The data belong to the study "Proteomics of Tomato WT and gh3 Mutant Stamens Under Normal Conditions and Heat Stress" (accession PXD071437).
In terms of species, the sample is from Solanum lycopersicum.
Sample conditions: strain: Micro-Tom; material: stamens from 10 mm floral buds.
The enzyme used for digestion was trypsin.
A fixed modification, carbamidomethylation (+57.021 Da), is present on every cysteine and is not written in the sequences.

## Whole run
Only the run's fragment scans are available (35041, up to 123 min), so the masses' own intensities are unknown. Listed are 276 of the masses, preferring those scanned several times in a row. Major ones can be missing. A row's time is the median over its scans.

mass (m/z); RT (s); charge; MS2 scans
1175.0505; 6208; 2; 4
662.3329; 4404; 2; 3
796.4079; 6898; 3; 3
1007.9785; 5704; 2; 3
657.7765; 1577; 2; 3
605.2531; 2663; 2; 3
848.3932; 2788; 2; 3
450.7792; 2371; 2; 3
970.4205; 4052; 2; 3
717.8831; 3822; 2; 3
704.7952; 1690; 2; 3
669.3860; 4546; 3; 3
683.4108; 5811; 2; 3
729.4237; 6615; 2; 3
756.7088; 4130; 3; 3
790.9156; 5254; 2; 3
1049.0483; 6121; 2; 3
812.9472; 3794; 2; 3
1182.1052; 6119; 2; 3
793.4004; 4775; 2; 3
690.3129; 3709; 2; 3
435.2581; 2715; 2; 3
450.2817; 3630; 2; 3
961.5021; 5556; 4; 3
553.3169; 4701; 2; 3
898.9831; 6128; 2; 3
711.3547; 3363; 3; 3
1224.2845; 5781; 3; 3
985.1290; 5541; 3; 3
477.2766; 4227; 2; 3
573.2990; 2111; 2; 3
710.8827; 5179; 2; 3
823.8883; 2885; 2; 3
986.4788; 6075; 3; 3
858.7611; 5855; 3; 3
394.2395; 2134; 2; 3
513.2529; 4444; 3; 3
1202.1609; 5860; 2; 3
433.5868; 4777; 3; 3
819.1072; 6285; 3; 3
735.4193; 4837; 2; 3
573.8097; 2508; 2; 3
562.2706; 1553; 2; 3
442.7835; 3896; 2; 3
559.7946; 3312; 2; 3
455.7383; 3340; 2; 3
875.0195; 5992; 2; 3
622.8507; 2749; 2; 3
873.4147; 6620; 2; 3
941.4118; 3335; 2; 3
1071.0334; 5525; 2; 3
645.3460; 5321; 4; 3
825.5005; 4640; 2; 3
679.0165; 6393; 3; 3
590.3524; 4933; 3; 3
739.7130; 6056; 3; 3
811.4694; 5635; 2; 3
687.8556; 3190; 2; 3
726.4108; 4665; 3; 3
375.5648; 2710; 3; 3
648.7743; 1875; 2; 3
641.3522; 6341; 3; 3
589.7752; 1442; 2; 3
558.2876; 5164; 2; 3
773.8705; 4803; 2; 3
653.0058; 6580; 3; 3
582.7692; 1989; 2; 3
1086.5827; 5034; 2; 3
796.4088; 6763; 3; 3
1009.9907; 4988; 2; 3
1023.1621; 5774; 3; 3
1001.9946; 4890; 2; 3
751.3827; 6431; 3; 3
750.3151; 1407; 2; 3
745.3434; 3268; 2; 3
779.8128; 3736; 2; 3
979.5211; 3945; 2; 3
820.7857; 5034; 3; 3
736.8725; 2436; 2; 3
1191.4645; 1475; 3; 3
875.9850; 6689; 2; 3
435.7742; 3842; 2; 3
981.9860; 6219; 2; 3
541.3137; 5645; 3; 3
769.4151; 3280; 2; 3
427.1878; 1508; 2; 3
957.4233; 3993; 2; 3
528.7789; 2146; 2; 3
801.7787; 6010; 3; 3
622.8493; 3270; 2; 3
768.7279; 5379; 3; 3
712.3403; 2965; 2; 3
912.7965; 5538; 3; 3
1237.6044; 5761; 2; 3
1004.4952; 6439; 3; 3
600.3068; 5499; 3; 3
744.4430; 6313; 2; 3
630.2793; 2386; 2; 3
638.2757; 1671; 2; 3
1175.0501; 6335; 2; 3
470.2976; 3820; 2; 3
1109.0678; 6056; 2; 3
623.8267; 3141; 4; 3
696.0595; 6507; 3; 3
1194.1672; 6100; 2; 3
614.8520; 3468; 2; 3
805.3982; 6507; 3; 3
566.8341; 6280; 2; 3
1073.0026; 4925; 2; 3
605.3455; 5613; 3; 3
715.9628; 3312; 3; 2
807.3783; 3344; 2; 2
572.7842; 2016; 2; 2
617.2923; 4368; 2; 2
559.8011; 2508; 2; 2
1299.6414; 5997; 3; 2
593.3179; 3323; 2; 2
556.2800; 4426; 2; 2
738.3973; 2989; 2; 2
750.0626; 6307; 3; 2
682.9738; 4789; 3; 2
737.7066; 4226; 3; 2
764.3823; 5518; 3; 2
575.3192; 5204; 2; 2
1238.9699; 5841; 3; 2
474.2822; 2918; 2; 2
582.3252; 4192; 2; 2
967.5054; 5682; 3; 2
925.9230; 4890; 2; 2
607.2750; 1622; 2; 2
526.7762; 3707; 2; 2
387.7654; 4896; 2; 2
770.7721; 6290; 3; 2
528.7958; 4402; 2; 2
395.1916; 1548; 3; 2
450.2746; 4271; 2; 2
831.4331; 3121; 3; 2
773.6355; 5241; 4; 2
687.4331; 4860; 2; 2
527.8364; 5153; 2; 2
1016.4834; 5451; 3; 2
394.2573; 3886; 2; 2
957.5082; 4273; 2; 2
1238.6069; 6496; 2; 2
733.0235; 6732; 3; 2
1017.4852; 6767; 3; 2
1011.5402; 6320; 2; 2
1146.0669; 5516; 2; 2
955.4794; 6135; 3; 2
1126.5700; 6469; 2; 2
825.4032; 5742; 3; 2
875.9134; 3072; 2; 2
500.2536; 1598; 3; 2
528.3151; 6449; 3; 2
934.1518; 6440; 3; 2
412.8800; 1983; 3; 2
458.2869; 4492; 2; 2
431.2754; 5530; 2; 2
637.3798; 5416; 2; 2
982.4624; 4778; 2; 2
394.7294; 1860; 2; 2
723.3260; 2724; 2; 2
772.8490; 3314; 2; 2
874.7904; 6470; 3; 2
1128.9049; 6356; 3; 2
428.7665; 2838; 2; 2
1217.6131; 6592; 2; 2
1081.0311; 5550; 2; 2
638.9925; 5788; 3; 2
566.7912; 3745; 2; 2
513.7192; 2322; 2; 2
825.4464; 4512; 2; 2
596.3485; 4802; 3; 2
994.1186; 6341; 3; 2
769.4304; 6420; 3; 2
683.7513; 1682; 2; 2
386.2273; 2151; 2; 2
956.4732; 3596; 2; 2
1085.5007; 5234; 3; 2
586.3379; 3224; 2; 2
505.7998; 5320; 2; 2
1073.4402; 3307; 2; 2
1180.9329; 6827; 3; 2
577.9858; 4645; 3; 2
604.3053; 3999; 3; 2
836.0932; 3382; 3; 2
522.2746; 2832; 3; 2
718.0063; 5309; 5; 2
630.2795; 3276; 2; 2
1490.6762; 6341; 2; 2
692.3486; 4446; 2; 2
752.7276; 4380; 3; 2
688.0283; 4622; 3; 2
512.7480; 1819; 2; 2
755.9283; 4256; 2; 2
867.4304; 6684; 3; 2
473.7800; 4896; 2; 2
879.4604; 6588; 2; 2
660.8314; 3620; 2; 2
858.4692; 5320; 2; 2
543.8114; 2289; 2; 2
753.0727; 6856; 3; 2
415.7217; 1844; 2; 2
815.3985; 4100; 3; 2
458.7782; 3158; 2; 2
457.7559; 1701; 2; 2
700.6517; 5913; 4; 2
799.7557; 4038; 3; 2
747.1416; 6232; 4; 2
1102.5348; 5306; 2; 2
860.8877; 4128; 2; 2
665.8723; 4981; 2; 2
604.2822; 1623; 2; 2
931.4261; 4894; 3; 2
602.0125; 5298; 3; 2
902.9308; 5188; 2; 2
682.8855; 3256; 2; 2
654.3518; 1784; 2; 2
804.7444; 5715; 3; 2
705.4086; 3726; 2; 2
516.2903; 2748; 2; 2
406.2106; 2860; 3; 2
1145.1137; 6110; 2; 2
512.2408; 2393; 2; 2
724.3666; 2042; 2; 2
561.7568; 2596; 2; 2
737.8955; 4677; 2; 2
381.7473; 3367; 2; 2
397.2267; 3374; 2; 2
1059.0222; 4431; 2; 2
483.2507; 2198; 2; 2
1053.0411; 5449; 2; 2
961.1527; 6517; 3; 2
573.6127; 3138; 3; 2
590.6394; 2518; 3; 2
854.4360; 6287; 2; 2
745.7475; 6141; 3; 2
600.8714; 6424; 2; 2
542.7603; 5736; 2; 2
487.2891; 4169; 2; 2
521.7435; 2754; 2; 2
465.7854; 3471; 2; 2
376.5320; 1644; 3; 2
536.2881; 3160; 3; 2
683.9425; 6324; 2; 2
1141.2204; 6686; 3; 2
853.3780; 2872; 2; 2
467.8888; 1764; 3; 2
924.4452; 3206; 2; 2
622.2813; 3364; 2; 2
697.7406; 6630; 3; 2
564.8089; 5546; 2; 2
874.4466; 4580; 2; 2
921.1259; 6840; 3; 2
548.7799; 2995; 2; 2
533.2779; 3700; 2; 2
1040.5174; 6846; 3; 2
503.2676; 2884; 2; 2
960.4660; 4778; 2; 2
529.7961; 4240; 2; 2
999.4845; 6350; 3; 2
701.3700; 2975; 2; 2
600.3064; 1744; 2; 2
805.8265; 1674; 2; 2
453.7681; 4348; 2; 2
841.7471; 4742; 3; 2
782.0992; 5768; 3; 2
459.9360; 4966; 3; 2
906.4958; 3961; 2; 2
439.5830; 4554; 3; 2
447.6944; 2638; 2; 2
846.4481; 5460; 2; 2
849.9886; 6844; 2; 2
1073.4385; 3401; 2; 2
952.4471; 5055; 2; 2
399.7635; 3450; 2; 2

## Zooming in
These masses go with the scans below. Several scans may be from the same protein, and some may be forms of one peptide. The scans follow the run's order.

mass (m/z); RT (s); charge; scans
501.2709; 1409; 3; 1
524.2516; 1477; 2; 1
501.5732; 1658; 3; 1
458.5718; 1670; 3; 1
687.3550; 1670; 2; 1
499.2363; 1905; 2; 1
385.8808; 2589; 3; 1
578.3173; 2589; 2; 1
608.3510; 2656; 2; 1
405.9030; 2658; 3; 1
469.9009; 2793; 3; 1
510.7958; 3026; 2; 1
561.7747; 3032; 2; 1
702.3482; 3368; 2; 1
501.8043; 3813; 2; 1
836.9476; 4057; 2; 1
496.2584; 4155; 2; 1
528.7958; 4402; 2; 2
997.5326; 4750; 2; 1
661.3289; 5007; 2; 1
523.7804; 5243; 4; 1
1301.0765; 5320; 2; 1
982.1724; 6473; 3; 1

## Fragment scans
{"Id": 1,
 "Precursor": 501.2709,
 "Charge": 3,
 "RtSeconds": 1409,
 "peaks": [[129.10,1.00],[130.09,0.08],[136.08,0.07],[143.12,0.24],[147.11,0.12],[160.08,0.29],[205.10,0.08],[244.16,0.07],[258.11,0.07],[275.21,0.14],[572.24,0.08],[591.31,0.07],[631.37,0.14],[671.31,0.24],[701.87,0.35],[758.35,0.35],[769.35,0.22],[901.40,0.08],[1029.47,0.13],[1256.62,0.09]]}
Peak identities: 147.11 = y1 +K | 275.21 = y2 +K | 631.37 = y5 +EQV | 701.87 = y12++ | 671.31 = b6 | 758.35 = b7 +S | 129.10 = y1-H2O | 130.09 = y1-NH3 | 143.12 = a2 | 258.11 = int. EQ
Assignment: VADRNDSIEQVKK (confidence 0.99)

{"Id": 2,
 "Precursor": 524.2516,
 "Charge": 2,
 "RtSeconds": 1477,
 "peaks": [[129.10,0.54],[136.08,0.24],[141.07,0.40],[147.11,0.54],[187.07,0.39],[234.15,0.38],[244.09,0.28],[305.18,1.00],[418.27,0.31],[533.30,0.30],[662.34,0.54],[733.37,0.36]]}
Peak identities: 147.11 = y1 +K | 234.15 = y2 +S | 305.18 = y3 +A | 418.27 = y4 +I | 533.30 = y5 +D | 662.34 = y6 +E | 733.37 = y7 +A | 187.07 = b2 +AD | 129.10 = y1-H2O | 244.09 = int. DQ
Assignment: ADQAEDIASK (confidence 0.99)

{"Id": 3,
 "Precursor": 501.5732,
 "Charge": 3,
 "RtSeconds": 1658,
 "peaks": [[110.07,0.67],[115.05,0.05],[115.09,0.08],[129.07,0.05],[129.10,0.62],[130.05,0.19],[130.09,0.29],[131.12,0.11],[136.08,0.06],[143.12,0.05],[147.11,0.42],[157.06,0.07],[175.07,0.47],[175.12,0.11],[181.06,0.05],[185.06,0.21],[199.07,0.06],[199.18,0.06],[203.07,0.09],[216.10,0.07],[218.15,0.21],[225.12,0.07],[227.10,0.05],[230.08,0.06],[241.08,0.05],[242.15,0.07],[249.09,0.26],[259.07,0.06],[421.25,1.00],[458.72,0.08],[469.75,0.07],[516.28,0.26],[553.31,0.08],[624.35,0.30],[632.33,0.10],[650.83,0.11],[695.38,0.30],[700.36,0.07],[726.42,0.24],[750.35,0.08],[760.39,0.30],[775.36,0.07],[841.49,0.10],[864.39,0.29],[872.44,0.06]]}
Peak identities: 147.11 = y1 +K | 218.15 = y2 +A | 841.49 = y8 | 421.25 = y8++ | 650.83 = y12++ | 203.07 = b2 +DS | 129.10 = y1-H2O | 130.09 = y1-NH3 | 469.75 = y9-H2O++ | 185.06 = b2-H2O | 175.07 = a2 | 242.15 = int. VAA | 553.31 = int. PREVA | 624.35 = int. PREVAA
Assignment: DSSQEDPREVAAAK (confidence 0.90)

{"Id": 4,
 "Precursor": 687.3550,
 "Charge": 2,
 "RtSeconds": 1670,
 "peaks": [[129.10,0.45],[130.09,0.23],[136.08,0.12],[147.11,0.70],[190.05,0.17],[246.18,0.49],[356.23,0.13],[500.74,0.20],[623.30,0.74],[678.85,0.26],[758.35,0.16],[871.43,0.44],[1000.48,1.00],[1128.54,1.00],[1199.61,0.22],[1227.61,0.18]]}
Peak identities: 147.11 = y1 +K | 246.18 = y2 +V | 758.35 = b7 | 871.43 = b8 +I | 1000.48 = b9 +E | 500.74 = b9++ | 1128.54 = b10 +Q | 1227.61 = b11 +V | 129.10 = y1-H2O | 130.09 = y1-NH3 | 356.23 = y3-H2O | 1199.61 = a11 | 678.85 = parent-NH3++
Assignment: VADRNDSIEQVK (confidence 0.90)

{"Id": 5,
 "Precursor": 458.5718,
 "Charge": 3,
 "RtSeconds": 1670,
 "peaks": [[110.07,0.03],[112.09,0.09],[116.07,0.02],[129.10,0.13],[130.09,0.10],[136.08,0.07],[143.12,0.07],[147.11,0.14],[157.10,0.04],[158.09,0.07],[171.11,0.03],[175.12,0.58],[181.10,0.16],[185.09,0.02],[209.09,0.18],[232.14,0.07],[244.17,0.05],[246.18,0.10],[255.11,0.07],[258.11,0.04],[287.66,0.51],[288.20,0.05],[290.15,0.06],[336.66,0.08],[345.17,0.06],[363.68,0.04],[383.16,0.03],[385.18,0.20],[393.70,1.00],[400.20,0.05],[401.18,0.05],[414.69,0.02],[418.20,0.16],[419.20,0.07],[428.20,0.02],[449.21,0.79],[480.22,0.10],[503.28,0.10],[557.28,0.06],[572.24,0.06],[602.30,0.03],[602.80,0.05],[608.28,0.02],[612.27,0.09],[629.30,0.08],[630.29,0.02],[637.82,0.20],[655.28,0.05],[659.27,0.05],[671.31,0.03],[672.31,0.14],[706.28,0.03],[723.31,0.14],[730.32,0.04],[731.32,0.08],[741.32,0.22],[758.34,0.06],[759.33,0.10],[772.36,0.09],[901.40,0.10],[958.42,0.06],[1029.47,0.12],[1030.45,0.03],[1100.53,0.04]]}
Same neutral mass as scan 4, at another charge and at about the same time. Recurring here: scan 4's b7, y1 and y2.
Peak identities: 147.11 = y1 +K | 246.18 = y2 +V | 503.28 = y4 +EQ | 602.30 = y10++ | 637.82 = y11++ +A | 171.11 = b2 +VA | 671.31 = b6 | 758.34 = b7 +S | 129.10 = y1-H2O | 130.09 = y1-NH3 | 629.30 = y11-NH3++ | 741.32 = b7-NH3 | 143.12 = a2 | 112.09 = Imm-R-NH3
Assignment: VADRNDSIEQVK (confidence 0.99)

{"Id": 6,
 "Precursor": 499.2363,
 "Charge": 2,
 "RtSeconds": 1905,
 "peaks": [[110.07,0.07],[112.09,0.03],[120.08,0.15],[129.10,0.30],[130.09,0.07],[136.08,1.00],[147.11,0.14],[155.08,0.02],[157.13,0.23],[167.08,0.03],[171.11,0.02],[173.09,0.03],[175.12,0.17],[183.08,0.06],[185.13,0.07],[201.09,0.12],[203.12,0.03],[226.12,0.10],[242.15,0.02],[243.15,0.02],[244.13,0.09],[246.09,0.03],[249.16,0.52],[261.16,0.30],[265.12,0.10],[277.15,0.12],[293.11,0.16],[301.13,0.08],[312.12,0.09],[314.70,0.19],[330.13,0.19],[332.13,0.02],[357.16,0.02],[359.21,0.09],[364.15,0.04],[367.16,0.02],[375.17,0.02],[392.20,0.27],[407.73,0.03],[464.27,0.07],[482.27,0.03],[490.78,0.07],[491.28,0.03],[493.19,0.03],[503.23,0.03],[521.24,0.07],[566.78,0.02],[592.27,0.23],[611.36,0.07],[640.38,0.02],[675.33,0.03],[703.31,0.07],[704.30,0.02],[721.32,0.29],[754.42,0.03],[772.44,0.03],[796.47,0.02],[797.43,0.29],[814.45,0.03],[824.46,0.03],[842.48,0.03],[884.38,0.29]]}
Peak identities: 147.11 = y1 +K | 261.16 = y2 +N | 392.20 = y3 +M | 521.24 = y4 +E | 592.27 = y5 +A | 721.32 = y6 +E | 884.38 = y7 +Y | 277.15 = b2 +IY | 129.10 = y1-H2O | 130.09 = y1-NH3 | 243.15 = y2-H2O | 244.13 = y2-NH3 | 375.17 = y3-NH3 | 503.23 = y4-H2O | 703.31 = y6-H2O | 249.16 = a2 | 173.09 = int. EA-CO | 183.08 = int. EA-H2O | 201.09 = int. EA | 246.09 = int. MN | 265.12 = int. YE-CO | 293.11 = int. YE | 312.12 = int. EAE-H2O | 330.13 = int. EAE | 332.13 = int. AEM | 364.15 = int. YEA | 493.19 = int. YEAE | 136.08 = Imm-Y
Assignment: IYEAEMNK (confidence 0.99)
Apparently also in the isolation window: ALGEIRPSR, 2+, precursor 499.79. Ions: 175.12 = y1 | 185.13 = b2 | 242.15 = b3 | 359.21 = y3 | 640.38 = b6 | 814.45 = y7 | 824.46 = b8

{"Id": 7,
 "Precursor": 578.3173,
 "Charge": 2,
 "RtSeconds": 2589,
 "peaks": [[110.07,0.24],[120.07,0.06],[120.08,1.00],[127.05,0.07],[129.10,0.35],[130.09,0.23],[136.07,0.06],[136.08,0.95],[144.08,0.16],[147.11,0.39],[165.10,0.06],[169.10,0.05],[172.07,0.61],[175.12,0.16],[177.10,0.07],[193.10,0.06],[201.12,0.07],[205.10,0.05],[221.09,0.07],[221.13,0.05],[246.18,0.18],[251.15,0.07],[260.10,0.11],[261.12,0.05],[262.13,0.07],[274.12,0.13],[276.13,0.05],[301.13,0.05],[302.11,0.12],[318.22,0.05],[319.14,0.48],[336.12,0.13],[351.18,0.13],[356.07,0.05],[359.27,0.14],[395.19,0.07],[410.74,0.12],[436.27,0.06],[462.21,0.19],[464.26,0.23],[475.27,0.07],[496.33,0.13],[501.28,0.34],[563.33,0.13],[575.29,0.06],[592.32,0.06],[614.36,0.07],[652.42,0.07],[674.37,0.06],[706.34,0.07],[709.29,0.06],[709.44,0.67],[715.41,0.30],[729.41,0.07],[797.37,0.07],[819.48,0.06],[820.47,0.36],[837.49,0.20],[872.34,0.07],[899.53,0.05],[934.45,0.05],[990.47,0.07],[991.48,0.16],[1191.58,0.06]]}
Peak identities: 147.11 = y1 +K | 246.18 = y2 +V | 359.27 = y3 +I | 496.33 = y4 +H | 652.42 = y6 +GV | 709.44 = y7 +G | 837.49 = y8 +Q | 172.07 = b2 +NG | 319.14 = b3 +F | 797.37 = b8 | 129.10 = y1-H2O | 130.09 = y1-NH3 | 820.47 = y8-NH3 | 410.74 = y8-NH3++ | 301.13 = b3-H2O | 302.11 = b3-NH3 | 144.08 = a2 | 177.10 = int. GF-CO | 205.10 = int. GF | 251.15 = int. HI | 276.13 = int. FQ | 351.18 = int. GGVH | 110.07 = Imm-H | 120.08 = Imm-F
Assignment: NGFQGGVHIVK (confidence 0.99)

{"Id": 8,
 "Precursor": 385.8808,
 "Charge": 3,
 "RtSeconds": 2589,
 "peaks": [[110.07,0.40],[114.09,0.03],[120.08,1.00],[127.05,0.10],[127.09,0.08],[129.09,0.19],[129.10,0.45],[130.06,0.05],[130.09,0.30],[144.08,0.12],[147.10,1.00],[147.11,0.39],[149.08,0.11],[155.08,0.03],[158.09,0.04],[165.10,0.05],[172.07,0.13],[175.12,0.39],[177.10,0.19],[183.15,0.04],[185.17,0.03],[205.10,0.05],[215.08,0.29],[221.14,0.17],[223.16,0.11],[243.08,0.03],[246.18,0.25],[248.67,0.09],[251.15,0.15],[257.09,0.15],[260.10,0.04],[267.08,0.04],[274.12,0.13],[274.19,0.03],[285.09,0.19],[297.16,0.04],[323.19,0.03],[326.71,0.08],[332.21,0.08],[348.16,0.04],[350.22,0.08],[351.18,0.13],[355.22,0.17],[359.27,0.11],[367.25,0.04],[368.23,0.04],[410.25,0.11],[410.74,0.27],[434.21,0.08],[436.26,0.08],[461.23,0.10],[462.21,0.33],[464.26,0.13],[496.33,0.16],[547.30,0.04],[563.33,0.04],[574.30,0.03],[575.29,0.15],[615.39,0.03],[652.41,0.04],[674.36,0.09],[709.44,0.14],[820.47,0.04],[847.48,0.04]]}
The same neutral mass as scan 7, in a different charge state and at about the same time. The peaks in common include scan 7's b2, y1, y2, y3, y4, y6 and y7.
Peak identities: 147.11 = y1 +K | 246.18 = y2 +V | 359.27 = y3 +I | 496.33 = y4 +H | 248.67 = y4++ | 652.41 = y6 +GV | 326.71 = y6++ | 709.44 = y7 +G | 355.22 = y7++ | 172.07 = b2 +NG | 129.10 = y1-H2O | 130.09 = y1-NH3 | 820.47 = y8-NH3 | 410.74 = y8-NH3++ | 144.08 = a2 | 350.22 = int. VHI | 351.18 = int. GGVH | 110.07 = Imm-H | 120.08 = Imm-F
Assignment: NGFQGGVHIVK (confidence 0.99)

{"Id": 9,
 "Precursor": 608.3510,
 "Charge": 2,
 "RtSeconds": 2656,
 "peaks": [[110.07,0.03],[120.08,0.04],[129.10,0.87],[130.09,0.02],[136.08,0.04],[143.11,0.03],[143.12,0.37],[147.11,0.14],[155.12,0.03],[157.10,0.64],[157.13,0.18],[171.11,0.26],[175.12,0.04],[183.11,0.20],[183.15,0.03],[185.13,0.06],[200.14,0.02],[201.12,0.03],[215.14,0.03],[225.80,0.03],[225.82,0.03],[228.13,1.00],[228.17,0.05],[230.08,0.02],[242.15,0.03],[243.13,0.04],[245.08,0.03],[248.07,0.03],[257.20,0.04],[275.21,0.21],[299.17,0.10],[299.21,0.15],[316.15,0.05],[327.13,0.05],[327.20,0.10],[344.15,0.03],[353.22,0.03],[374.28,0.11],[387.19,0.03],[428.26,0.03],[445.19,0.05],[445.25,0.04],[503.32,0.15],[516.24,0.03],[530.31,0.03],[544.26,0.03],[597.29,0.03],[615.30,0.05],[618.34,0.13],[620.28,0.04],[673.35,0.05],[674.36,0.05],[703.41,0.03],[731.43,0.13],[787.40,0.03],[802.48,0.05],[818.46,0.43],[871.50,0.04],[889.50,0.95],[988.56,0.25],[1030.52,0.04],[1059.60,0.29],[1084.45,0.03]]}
Peak identities: 147.11 = y1 +K | 275.21 = y2 +K | 374.28 = y3 +V | 503.32 = y4 +E | 618.34 = y5 +D | 731.43 = y6 +L | 818.46 = y7 +S | 889.50 = y8 +A | 445.25 = y8++ | 988.56 = y9 +V | 1059.60 = y10 +A | 530.31 = y10++ | 157.10 = b2 +GV | 228.13 = b3 +A | 327.20 = b4 +V | 130.09 = y1-NH3 | 257.20 = y2-H2O | 871.50 = y8-H2O | 129.10 = a2 | 200.14 = a3 | 299.21 = a4 | 143.12 = int. VA-CO | 171.11 = int. VA | 183.11 = int. SL-H2O | 201.12 = int. SL | 228.17 = int. VK | 242.15 = int. AVA | 245.08 = int. DE | 316.15 = int. SLD | 344.15 = int. DEV | 387.19 = int. ASLD | 445.19 = int. SLDE
Assignment: GVAVASLDEVKK (confidence 0.99)

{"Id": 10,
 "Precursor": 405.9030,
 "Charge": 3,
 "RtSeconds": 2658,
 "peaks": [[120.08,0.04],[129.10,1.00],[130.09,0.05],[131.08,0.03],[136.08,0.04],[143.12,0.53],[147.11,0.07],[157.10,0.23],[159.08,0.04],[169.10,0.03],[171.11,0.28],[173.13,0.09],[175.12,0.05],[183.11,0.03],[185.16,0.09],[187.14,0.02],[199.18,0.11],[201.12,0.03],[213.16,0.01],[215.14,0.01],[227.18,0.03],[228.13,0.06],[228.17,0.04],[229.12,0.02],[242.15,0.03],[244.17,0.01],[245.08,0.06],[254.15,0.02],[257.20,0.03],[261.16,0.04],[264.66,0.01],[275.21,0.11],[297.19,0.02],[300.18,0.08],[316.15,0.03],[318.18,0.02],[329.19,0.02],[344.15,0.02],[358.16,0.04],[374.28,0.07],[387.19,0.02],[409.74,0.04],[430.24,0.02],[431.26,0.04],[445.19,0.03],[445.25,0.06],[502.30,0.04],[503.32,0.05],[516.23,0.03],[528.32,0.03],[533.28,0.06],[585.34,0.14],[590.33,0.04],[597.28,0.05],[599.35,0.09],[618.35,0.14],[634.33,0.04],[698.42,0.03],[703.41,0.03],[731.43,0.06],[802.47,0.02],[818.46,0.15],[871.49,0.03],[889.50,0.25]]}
The same neutral mass as scan 9, in a different charge state and at about the same time. Shared peaks include that scan's y2, y3, y4, y5, y6, y7, y8 and y8++.
Peak identities: 147.11 = y1 +K | 275.21 = y2 +K | 374.28 = y3 +V | 503.32 = y4 +E | 618.35 = y5 +D | 731.43 = y6 +L | 818.46 = y7 +S | 409.74 = y7++ | 889.50 = y8 +A | 445.25 = y8++ | 157.10 = b2 +GV | 228.13 = b3 +A | 130.09 = y1-NH3 | 257.20 = y2-H2O | 871.49 = y8-H2O | 129.10 = a2 | 131.08 = int. AS-CO | 143.12 = int. VA-CO | 159.08 = int. AS | 171.11 = int. VA | 173.13 = int. SL-CO | 183.11 = int. SL-H2O | 201.12 = int. SL | 228.17 = int. VK | 229.12 = int. LD | 242.15 = int. AVA | 245.08 = int. DE | 316.15 = int. SLD | 344.15 = int. DEV | 358.16 = int. LDE | 387.19 = int. ASLD | 445.19 = int. SLDE
Assignment: GVAVASLDEVKK (confidence 0.99)

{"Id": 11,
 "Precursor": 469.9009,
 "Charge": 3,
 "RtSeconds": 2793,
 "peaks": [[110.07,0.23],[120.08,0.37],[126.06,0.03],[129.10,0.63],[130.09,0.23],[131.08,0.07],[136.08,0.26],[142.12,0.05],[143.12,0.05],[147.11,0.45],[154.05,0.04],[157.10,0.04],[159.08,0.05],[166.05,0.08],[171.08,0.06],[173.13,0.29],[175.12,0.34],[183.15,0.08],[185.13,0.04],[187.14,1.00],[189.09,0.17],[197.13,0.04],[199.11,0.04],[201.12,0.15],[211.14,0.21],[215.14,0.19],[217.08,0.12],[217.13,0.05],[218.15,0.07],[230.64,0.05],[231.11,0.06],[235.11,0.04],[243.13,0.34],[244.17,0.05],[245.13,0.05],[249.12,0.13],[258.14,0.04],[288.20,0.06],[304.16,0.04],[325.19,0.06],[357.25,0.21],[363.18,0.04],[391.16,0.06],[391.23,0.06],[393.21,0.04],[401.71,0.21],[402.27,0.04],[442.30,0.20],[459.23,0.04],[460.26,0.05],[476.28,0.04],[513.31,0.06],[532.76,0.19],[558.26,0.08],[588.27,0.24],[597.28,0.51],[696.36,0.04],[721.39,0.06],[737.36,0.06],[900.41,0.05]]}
Peak identities: 175.12 = y1 +R | 304.16 = y2 +E | 460.26 = y3 +R | 230.64 = y3++ | 401.71 = y6++ +QVD | 459.23 = y7++ +D | 532.76 = y8++ +F | 597.28 = y9++ +E | 215.14 = b2 +TI | 558.26 = y4-NH3 | 900.41 = y7-NH3 | 197.13 = b2-H2O | 588.27 = b5-H2O | 187.14 = a2 | 391.16 = int. FDQ | 120.08 = Imm-F
Assignment: TIEFDQVDRER (confidence 0.99)

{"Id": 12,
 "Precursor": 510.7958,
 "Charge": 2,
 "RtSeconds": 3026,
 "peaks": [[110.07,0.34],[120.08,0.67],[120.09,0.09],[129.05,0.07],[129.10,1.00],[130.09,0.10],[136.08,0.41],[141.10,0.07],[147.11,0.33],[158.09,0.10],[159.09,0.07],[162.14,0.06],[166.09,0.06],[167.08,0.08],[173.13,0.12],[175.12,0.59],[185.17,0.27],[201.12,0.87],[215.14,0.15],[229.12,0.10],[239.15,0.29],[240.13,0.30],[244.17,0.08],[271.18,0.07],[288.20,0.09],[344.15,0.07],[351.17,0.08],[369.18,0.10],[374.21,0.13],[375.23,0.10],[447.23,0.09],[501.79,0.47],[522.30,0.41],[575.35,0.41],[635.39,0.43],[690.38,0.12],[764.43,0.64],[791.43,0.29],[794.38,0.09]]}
Peak identities: 175.12 = y1 +R | 288.20 = y2 +L | 375.23 = y3 +S | 522.30 = y4 +F | 635.39 = y5 +I | 764.43 = y6 +E | 158.09 = y1-NH3 | 271.18 = y2-NH3 | 239.15 = b2-H2O | 240.13 = b2-NH3 | 369.18 = b3-NH3 | 501.79 = parent-H2O++ | 173.13 = int. SL-CO | 201.12 = int. SL | 120.08 = Imm-F
Assignment: QKEIFSLR (confidence 0.99)

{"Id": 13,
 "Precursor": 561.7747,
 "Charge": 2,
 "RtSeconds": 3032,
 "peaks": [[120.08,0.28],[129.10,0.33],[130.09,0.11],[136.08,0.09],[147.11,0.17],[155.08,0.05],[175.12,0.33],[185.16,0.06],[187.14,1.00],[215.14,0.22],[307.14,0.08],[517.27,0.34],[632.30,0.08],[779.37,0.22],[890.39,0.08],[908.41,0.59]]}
Peak identities: 175.12 = y1 +R | 517.27 = y4 +QVD | 632.30 = y5 +D | 779.37 = y6 +F | 908.41 = y7 +E | 215.14 = b2 +TI | 890.39 = y7-H2O | 187.14 = a2 | 120.08 = Imm-F
Assignment: TIEFDQVDR (confidence 0.99)

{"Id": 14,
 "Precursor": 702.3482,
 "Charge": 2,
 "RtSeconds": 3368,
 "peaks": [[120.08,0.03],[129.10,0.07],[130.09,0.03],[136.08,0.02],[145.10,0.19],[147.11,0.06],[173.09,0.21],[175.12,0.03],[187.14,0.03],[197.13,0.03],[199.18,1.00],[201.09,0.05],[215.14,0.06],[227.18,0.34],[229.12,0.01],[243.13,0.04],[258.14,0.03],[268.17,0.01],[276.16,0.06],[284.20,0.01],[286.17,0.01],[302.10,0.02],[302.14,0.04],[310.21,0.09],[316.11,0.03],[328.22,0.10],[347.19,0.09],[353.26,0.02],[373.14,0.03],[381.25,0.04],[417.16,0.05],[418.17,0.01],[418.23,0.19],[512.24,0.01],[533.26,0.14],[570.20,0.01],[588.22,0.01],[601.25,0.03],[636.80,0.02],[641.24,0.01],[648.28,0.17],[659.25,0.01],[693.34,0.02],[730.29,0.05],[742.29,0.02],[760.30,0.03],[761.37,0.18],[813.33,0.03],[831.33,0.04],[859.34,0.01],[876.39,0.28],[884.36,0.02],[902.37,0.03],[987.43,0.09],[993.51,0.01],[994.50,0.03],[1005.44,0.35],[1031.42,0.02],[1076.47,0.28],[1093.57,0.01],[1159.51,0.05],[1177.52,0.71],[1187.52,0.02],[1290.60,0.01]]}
Peak identities: 147.11 = y1 +K | 276.16 = y2 +E | 347.19 = y3 +A | 418.23 = y4 +A | 533.26 = y5 +D | 648.28 = y6 +D | 761.37 = y7 +L | 876.39 = y8 +D | 1005.44 = y9 +E | 1076.47 = y10 +A | 1177.52 = y11 +T | 1290.60 = y12 +I | 227.18 = b2 +LI | 328.22 = b3 +T | 129.10 = y1-H2O | 130.09 = y1-NH3 | 258.14 = y2-H2O | 987.43 = y9-H2O | 1159.51 = y11-H2O | 636.80 = y12-H2O++ | 310.21 = b3-H2O | 381.25 = b4-H2O | 199.18 = a2 | 693.34 = parent-H2O++ | 145.10 = int. TA-CO | 173.09 = int. TA | 187.14 = int. IT-CO | 197.13 = int. IT-H2O | 201.09 = int. AE | 215.14 = int. IT | 229.12 = int. DL | 268.17 = int. ITA-H2O | 286.17 = int. ITA | 302.10 = int. DDA | 302.14 = int. TAE | 316.11 = int. AED | 373.14 = int. DDAA | 417.16 = int. TAED
Assignment: LITAEDLDDAAEK (confidence 0.99)

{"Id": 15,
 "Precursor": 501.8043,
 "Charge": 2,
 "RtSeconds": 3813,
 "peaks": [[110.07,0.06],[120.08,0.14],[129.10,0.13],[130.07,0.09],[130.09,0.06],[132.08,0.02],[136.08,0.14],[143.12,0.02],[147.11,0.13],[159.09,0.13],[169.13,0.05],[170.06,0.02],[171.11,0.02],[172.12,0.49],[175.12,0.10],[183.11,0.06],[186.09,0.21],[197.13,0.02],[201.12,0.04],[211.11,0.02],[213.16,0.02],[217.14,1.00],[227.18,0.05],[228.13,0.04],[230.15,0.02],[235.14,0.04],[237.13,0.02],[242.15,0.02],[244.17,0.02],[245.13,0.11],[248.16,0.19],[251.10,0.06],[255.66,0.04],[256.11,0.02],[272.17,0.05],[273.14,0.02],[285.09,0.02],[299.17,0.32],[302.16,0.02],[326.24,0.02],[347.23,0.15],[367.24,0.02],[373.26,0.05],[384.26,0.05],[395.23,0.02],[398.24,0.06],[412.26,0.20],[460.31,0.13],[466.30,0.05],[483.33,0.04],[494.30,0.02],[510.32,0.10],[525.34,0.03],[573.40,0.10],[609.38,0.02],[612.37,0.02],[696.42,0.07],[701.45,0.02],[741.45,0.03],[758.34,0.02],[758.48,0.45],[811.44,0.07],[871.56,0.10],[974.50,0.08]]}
Peak identities: 147.11 = y1 +K | 248.16 = y2 +T | 347.23 = y3 +V | 460.31 = y4 +L | 573.40 = y5 +I | 701.45 = y6 +Q | 758.48 = y7 +G | 871.56 = y8 +L | 245.13 = b2 +ML | 302.16 = b3 +G | 129.10 = y1-H2O | 130.09 = y1-NH3 | 230.15 = y2-H2O | 741.45 = y7-NH3 | 217.14 = a2 | 143.12 = int. LG-CO | 171.11 = int. LG | 183.11 = int. VT-H2O | 186.09 = int. GQ | 201.12 = int. VT | 213.16 = int. LV | 227.18 = int. IL | 242.15 = int. QI | 299.17 = int. LGQ | 326.24 = int. ILV | 412.26 = int. LGQI
Assignment: MLGQILVTK (confidence 0.99)

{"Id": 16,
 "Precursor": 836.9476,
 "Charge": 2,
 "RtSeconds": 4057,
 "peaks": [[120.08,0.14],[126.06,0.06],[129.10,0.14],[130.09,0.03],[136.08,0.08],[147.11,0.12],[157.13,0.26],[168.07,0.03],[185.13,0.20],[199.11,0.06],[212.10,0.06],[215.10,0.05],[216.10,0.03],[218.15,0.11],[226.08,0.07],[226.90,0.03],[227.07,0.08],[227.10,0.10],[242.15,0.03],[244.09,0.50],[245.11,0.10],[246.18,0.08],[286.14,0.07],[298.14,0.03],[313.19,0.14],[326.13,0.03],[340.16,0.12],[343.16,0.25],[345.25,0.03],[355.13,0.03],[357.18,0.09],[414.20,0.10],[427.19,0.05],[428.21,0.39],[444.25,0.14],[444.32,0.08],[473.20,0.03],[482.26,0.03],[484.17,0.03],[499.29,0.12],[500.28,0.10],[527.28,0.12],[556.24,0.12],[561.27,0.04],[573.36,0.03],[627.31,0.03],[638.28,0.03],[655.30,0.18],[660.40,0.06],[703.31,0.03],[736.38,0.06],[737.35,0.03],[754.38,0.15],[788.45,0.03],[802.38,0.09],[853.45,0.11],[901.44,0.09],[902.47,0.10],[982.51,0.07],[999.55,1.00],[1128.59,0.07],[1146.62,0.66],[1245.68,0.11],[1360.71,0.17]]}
Peak identities: 147.11 = y1 +K | 246.18 = y2 +V | 345.25 = y3 +V | 444.32 = y4 +V | 573.36 = y5 +E | 660.40 = y6 +S | 788.45 = y7 +Q | 999.55 = y9 +PN | 500.28 = y9++ | 1146.62 = y10 +F | 1245.68 = y11 +V | 1360.71 = y12 +D | 185.13 = b2 +AI | 313.19 = b3 +Q | 428.21 = b4 +D | 527.28 = b5 +V | 129.10 = y1-H2O | 130.09 = y1-NH3 | 982.51 = y9-NH3 | 736.38 = y13-NH3++ | 754.38 = b7-NH3 | 157.13 = a2 | 499.29 = a5 | 212.10 = int. PN | 215.10 = int. DV | 216.10 = int. QS | 242.15 = int. IQ | 244.09 = int. QD | 340.16 = int. PNQ | 343.16 = int. QDV | 357.18 = int. IQD | 556.24 = int. PNQSE | 655.30 = int. PNQSEV | 120.08 = Imm-F
Assignment: AIQDVFPNQSEVVVK (confidence 0.99)

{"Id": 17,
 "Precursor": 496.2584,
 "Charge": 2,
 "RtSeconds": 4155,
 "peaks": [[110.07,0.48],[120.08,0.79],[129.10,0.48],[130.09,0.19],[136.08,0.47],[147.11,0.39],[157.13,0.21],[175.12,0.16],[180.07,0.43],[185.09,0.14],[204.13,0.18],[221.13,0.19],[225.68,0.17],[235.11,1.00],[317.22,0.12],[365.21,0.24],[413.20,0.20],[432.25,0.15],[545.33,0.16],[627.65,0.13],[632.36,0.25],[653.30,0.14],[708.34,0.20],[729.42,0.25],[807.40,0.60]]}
Peak identities: 147.11 = y1 +K | 204.13 = y2 +G | 317.22 = y3 +I | 432.25 = y4 +D | 545.33 = y5 +L | 632.36 = y6 +S | 729.42 = y7 +P | 365.21 = y7++ | 129.10 = y1-H2O | 130.09 = y1-NH3 | 235.11 = a2 | 185.09 = int. PS | 413.20 = int. PSLD | 120.08 = Imm-F
Assignment: DFPSLDIGK (confidence 0.99)

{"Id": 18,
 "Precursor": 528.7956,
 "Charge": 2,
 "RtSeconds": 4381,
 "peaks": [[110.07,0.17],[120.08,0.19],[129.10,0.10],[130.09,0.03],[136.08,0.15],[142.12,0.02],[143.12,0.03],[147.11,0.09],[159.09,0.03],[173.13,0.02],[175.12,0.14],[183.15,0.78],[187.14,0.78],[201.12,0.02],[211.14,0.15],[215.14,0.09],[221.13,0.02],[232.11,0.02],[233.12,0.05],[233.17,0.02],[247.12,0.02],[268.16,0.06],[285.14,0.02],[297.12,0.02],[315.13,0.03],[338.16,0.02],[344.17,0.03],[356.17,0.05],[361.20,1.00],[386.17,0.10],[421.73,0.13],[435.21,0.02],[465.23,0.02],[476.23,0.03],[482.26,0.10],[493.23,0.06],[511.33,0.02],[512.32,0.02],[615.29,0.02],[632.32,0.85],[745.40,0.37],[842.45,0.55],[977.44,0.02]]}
Peak identities: none
Assignment: unidentified

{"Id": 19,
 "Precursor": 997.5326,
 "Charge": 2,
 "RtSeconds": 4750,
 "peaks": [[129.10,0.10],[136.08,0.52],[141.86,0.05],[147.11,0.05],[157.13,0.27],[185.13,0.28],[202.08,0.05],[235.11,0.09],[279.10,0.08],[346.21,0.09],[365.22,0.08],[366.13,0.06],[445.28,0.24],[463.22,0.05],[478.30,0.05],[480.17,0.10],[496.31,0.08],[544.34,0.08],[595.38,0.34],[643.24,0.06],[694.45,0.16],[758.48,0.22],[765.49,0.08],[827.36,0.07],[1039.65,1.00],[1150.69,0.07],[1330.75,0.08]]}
Peak identities: 147.11 = y1 +K | 346.21 = y3 +AQ | 445.28 = y4 +V | 544.34 = y5 +V | 758.48 = y7 +TL | 1039.65 = y10 +PAI | 185.13 = b2 +AI | 463.22 = b4 +YD | 827.36 = b7 +SNY | 129.10 = y1-H2O | 1150.69 = y11-NH3 | 157.13 = a2 | 202.08 = int. SN | 279.10 = int. YD | 366.13 = int. YDS | 480.17 = int. YDSN | 496.31 = int. PAITL | 595.38 = int. PAITLV | 136.08 = Imm-Y
Assignment: AIYDSNYQPAITLVVAQK (confidence 0.99)

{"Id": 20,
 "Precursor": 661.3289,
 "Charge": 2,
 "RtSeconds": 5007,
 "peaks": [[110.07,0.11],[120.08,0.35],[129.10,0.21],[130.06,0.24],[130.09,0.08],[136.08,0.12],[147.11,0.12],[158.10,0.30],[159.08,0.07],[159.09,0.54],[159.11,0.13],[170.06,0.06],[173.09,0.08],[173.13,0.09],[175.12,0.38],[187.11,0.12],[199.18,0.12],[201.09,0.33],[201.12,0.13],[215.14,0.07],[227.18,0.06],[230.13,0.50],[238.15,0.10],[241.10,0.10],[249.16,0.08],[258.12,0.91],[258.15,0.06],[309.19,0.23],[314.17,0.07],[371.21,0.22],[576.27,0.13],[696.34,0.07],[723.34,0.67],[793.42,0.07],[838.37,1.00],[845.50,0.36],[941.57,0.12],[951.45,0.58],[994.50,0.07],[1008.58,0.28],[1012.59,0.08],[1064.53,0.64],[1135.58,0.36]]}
Peak identities: 175.12 = y1 +R | 576.27 = y5 | 723.34 = y6 +F | 838.37 = y7 +D | 951.45 = y8 +I | 1064.53 = y9 +L | 1135.58 = y10 +A | 258.12 = b2 +WA | 371.21 = b3 +L | 230.13 = a2 | 199.18 = int. LI-CO | 227.18 = int. LI | 120.08 = Imm-F | 159.09 = Imm-W
Assignment: WALIDFSAQDR (confidence 0.99)

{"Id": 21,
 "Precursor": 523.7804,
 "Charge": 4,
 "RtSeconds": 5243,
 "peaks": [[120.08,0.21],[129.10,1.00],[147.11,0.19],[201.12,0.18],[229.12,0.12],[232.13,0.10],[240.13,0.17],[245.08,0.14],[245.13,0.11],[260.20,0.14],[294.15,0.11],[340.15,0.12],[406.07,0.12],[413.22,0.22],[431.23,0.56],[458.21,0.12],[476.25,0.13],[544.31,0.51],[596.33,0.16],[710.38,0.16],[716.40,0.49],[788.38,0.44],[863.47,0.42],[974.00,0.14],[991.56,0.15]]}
Peak identities: 147.11 = y1 +K | 260.20 = y2 +I | 716.40 = y6 | 863.47 = y7 +F | 991.56 = y8 +K | 596.33 = y10++ +AE | 710.38 = y12++ +DL | 431.23 = b5 | 544.31 = b6 +I | 788.38 = b8 +ED | 129.10 = y1-H2O | 974.00 = y18-NH3++ | 413.22 = b5-H2O | 201.12 = int. SI | 229.12 = int. DL | 245.08 = int. ED | 245.13 = int. MI | 476.25 = int. AEKF | 120.08 = Imm-F
Assignment: KGGTSIEDLAEKFPDMIIK (confidence 0.99)

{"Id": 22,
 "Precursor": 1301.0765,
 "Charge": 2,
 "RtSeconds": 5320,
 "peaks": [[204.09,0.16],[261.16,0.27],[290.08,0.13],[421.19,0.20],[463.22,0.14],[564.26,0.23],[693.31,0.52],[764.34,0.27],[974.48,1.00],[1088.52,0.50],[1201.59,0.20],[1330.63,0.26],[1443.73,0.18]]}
Peak identities: 463.22 = y4 | 564.26 = y5 +T | 693.31 = y6 +E | 764.34 = y7 +A | 974.48 = y9 +PL | 1088.52 = y10 +N | 1201.59 = y11 +I | 1330.63 = y12 +E | 1443.73 = y13 +L | 261.16 = b2 +LF | 421.19 = b3 +C | 290.08 = int. CE
Assignment: LFCETDCTMLEINPLAETSDNK (confidence 0.99)

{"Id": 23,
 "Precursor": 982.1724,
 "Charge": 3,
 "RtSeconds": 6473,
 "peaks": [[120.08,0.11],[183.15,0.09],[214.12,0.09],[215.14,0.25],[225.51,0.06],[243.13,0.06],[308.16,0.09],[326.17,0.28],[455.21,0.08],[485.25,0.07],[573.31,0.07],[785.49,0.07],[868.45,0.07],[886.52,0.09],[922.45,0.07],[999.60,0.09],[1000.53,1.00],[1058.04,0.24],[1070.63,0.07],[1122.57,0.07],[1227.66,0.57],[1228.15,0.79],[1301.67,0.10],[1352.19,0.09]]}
Peak identities: 485.25 = y3 +YFR | 1000.53 = y17++ | 1058.04 = y18++ +D | 1122.57 = y19++ +E | 243.13 = b2 +EI | 326.17 = b3-H2O | 215.14 = a2 | 455.21 = int. PLED | 120.08 = Imm-F
Assignment: EITFPLEDPEGINPPRDVLLVDYFR (confidence 0.90)

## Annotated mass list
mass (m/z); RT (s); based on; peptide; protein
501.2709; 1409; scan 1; VADRNDSIEQVKK; Succinate--CoA ligase [ADP-forming] subunit beta, mitochondrial (Q84LB6)
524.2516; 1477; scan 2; ADQAEDIASK; Succinate--CoA ligase [ADP-forming] subunit beta, mitochondrial (Q84LB6)
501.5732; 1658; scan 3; DSSQEDPREVAAAK; Succinate--CoA ligase [ADP-forming] subunit beta, mitochondrial (Q84LB6)
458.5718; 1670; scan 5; VADRNDSIEQVK; Succinate--CoA ligase [ADP-forming] subunit beta, mitochondrial (Q84LB6)
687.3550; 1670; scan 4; VADRNDSIEQVK; Succinate--CoA ligase [ADP-forming] subunit beta, mitochondrial (Q84LB6)
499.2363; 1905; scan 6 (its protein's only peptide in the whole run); IYEAEMNK; Uncharacterized protein (A0A3Q7JES0) (rests on one peptide)
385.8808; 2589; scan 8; NGFQGGVHIVK; Succinate--CoA ligase [ADP-forming] subunit beta, mitochondrial (Q84LB6)
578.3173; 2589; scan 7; NGFQGGVHIVK; Succinate--CoA ligase [ADP-forming] subunit beta, mitochondrial (Q84LB6)
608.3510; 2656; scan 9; GVAVASLDEVKK; Succinate--CoA ligase [ADP-forming] subunit beta, mitochondrial (Q84LB6)
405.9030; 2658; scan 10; GVAVASLDEVKK; Succinate--CoA ligase [ADP-forming] subunit beta, mitochondrial (Q84LB6)
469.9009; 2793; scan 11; TIEFDQVDRER; Fatty acid hydroxylase domain-containing protein (A0A3Q7IHR7)
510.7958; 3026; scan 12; QKEIFSLR; Succinate--CoA ligase [ADP-forming] subunit beta, mitochondrial (Q84LB6)
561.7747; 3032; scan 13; TIEFDQVDR; Fatty acid hydroxylase domain-containing protein (A0A3Q7IHR7)
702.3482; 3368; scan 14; LITAEDLDDAAEK; Succinate--CoA ligase [ADP-forming] subunit beta, mitochondrial (Q84LB6)
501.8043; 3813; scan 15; MLGQILVTK; Succinate--CoA ligase [ADP-forming] subunit beta, mitochondrial (Q84LB6)
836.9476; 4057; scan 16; AIQDVFPNQSEVVVK; Succinate--CoA ligase [ADP-forming] subunit beta, mitochondrial (Q84LB6)
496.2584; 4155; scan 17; DFPSLDIGK; AGO2A (K4LRQ8)
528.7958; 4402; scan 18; unlabelled; -
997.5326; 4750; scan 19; AIYDSNYQPAITLVVAQK; AGO2A (K4LRQ8)
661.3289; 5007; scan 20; WALIDFSAQDR; AGO2A (K4LRQ8)
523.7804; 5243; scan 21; KGGTSIEDLAEKFPDMIIK; Succinate--CoA ligase [ADP-forming] subunit beta, mitochondrial (Q84LB6)
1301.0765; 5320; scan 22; LFCETDCTMLEINPLAETSDNK; Succinate--CoA ligase [ADP-forming] subunit beta, mitochondrial (Q84LB6)
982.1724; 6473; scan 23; EITFPLEDPEGINPPRDVLLVDYFR; AGO2A (K4LRQ8)

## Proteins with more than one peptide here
- Scans 1, 2, 3, 4, 5, 7, 8, 9, 10, 12, 14, 15, 16, 21 and 22: 12 peptides of Succinate--CoA ligase [ADP-forming] subunit beta, mitochondrial (Q84LB6). These scans cover residues 45-71, 86-115, 159-177, 202-214, 218-239, 257-278 and 399-411 of its 417 residues.
- Scans 11 and 13: 2 peptides of Fatty acid hydroxylase domain-containing protein (A0A3Q7IHR7). These scans cover residues 84-94 of its 319 residues.
- Scans 17, 19, 20 and 23: 4 peptides of AGO2A (K4LRQ8). These scans cover residues 486-510, 521-529, 648-658 and 899-916 of its 1057 residues.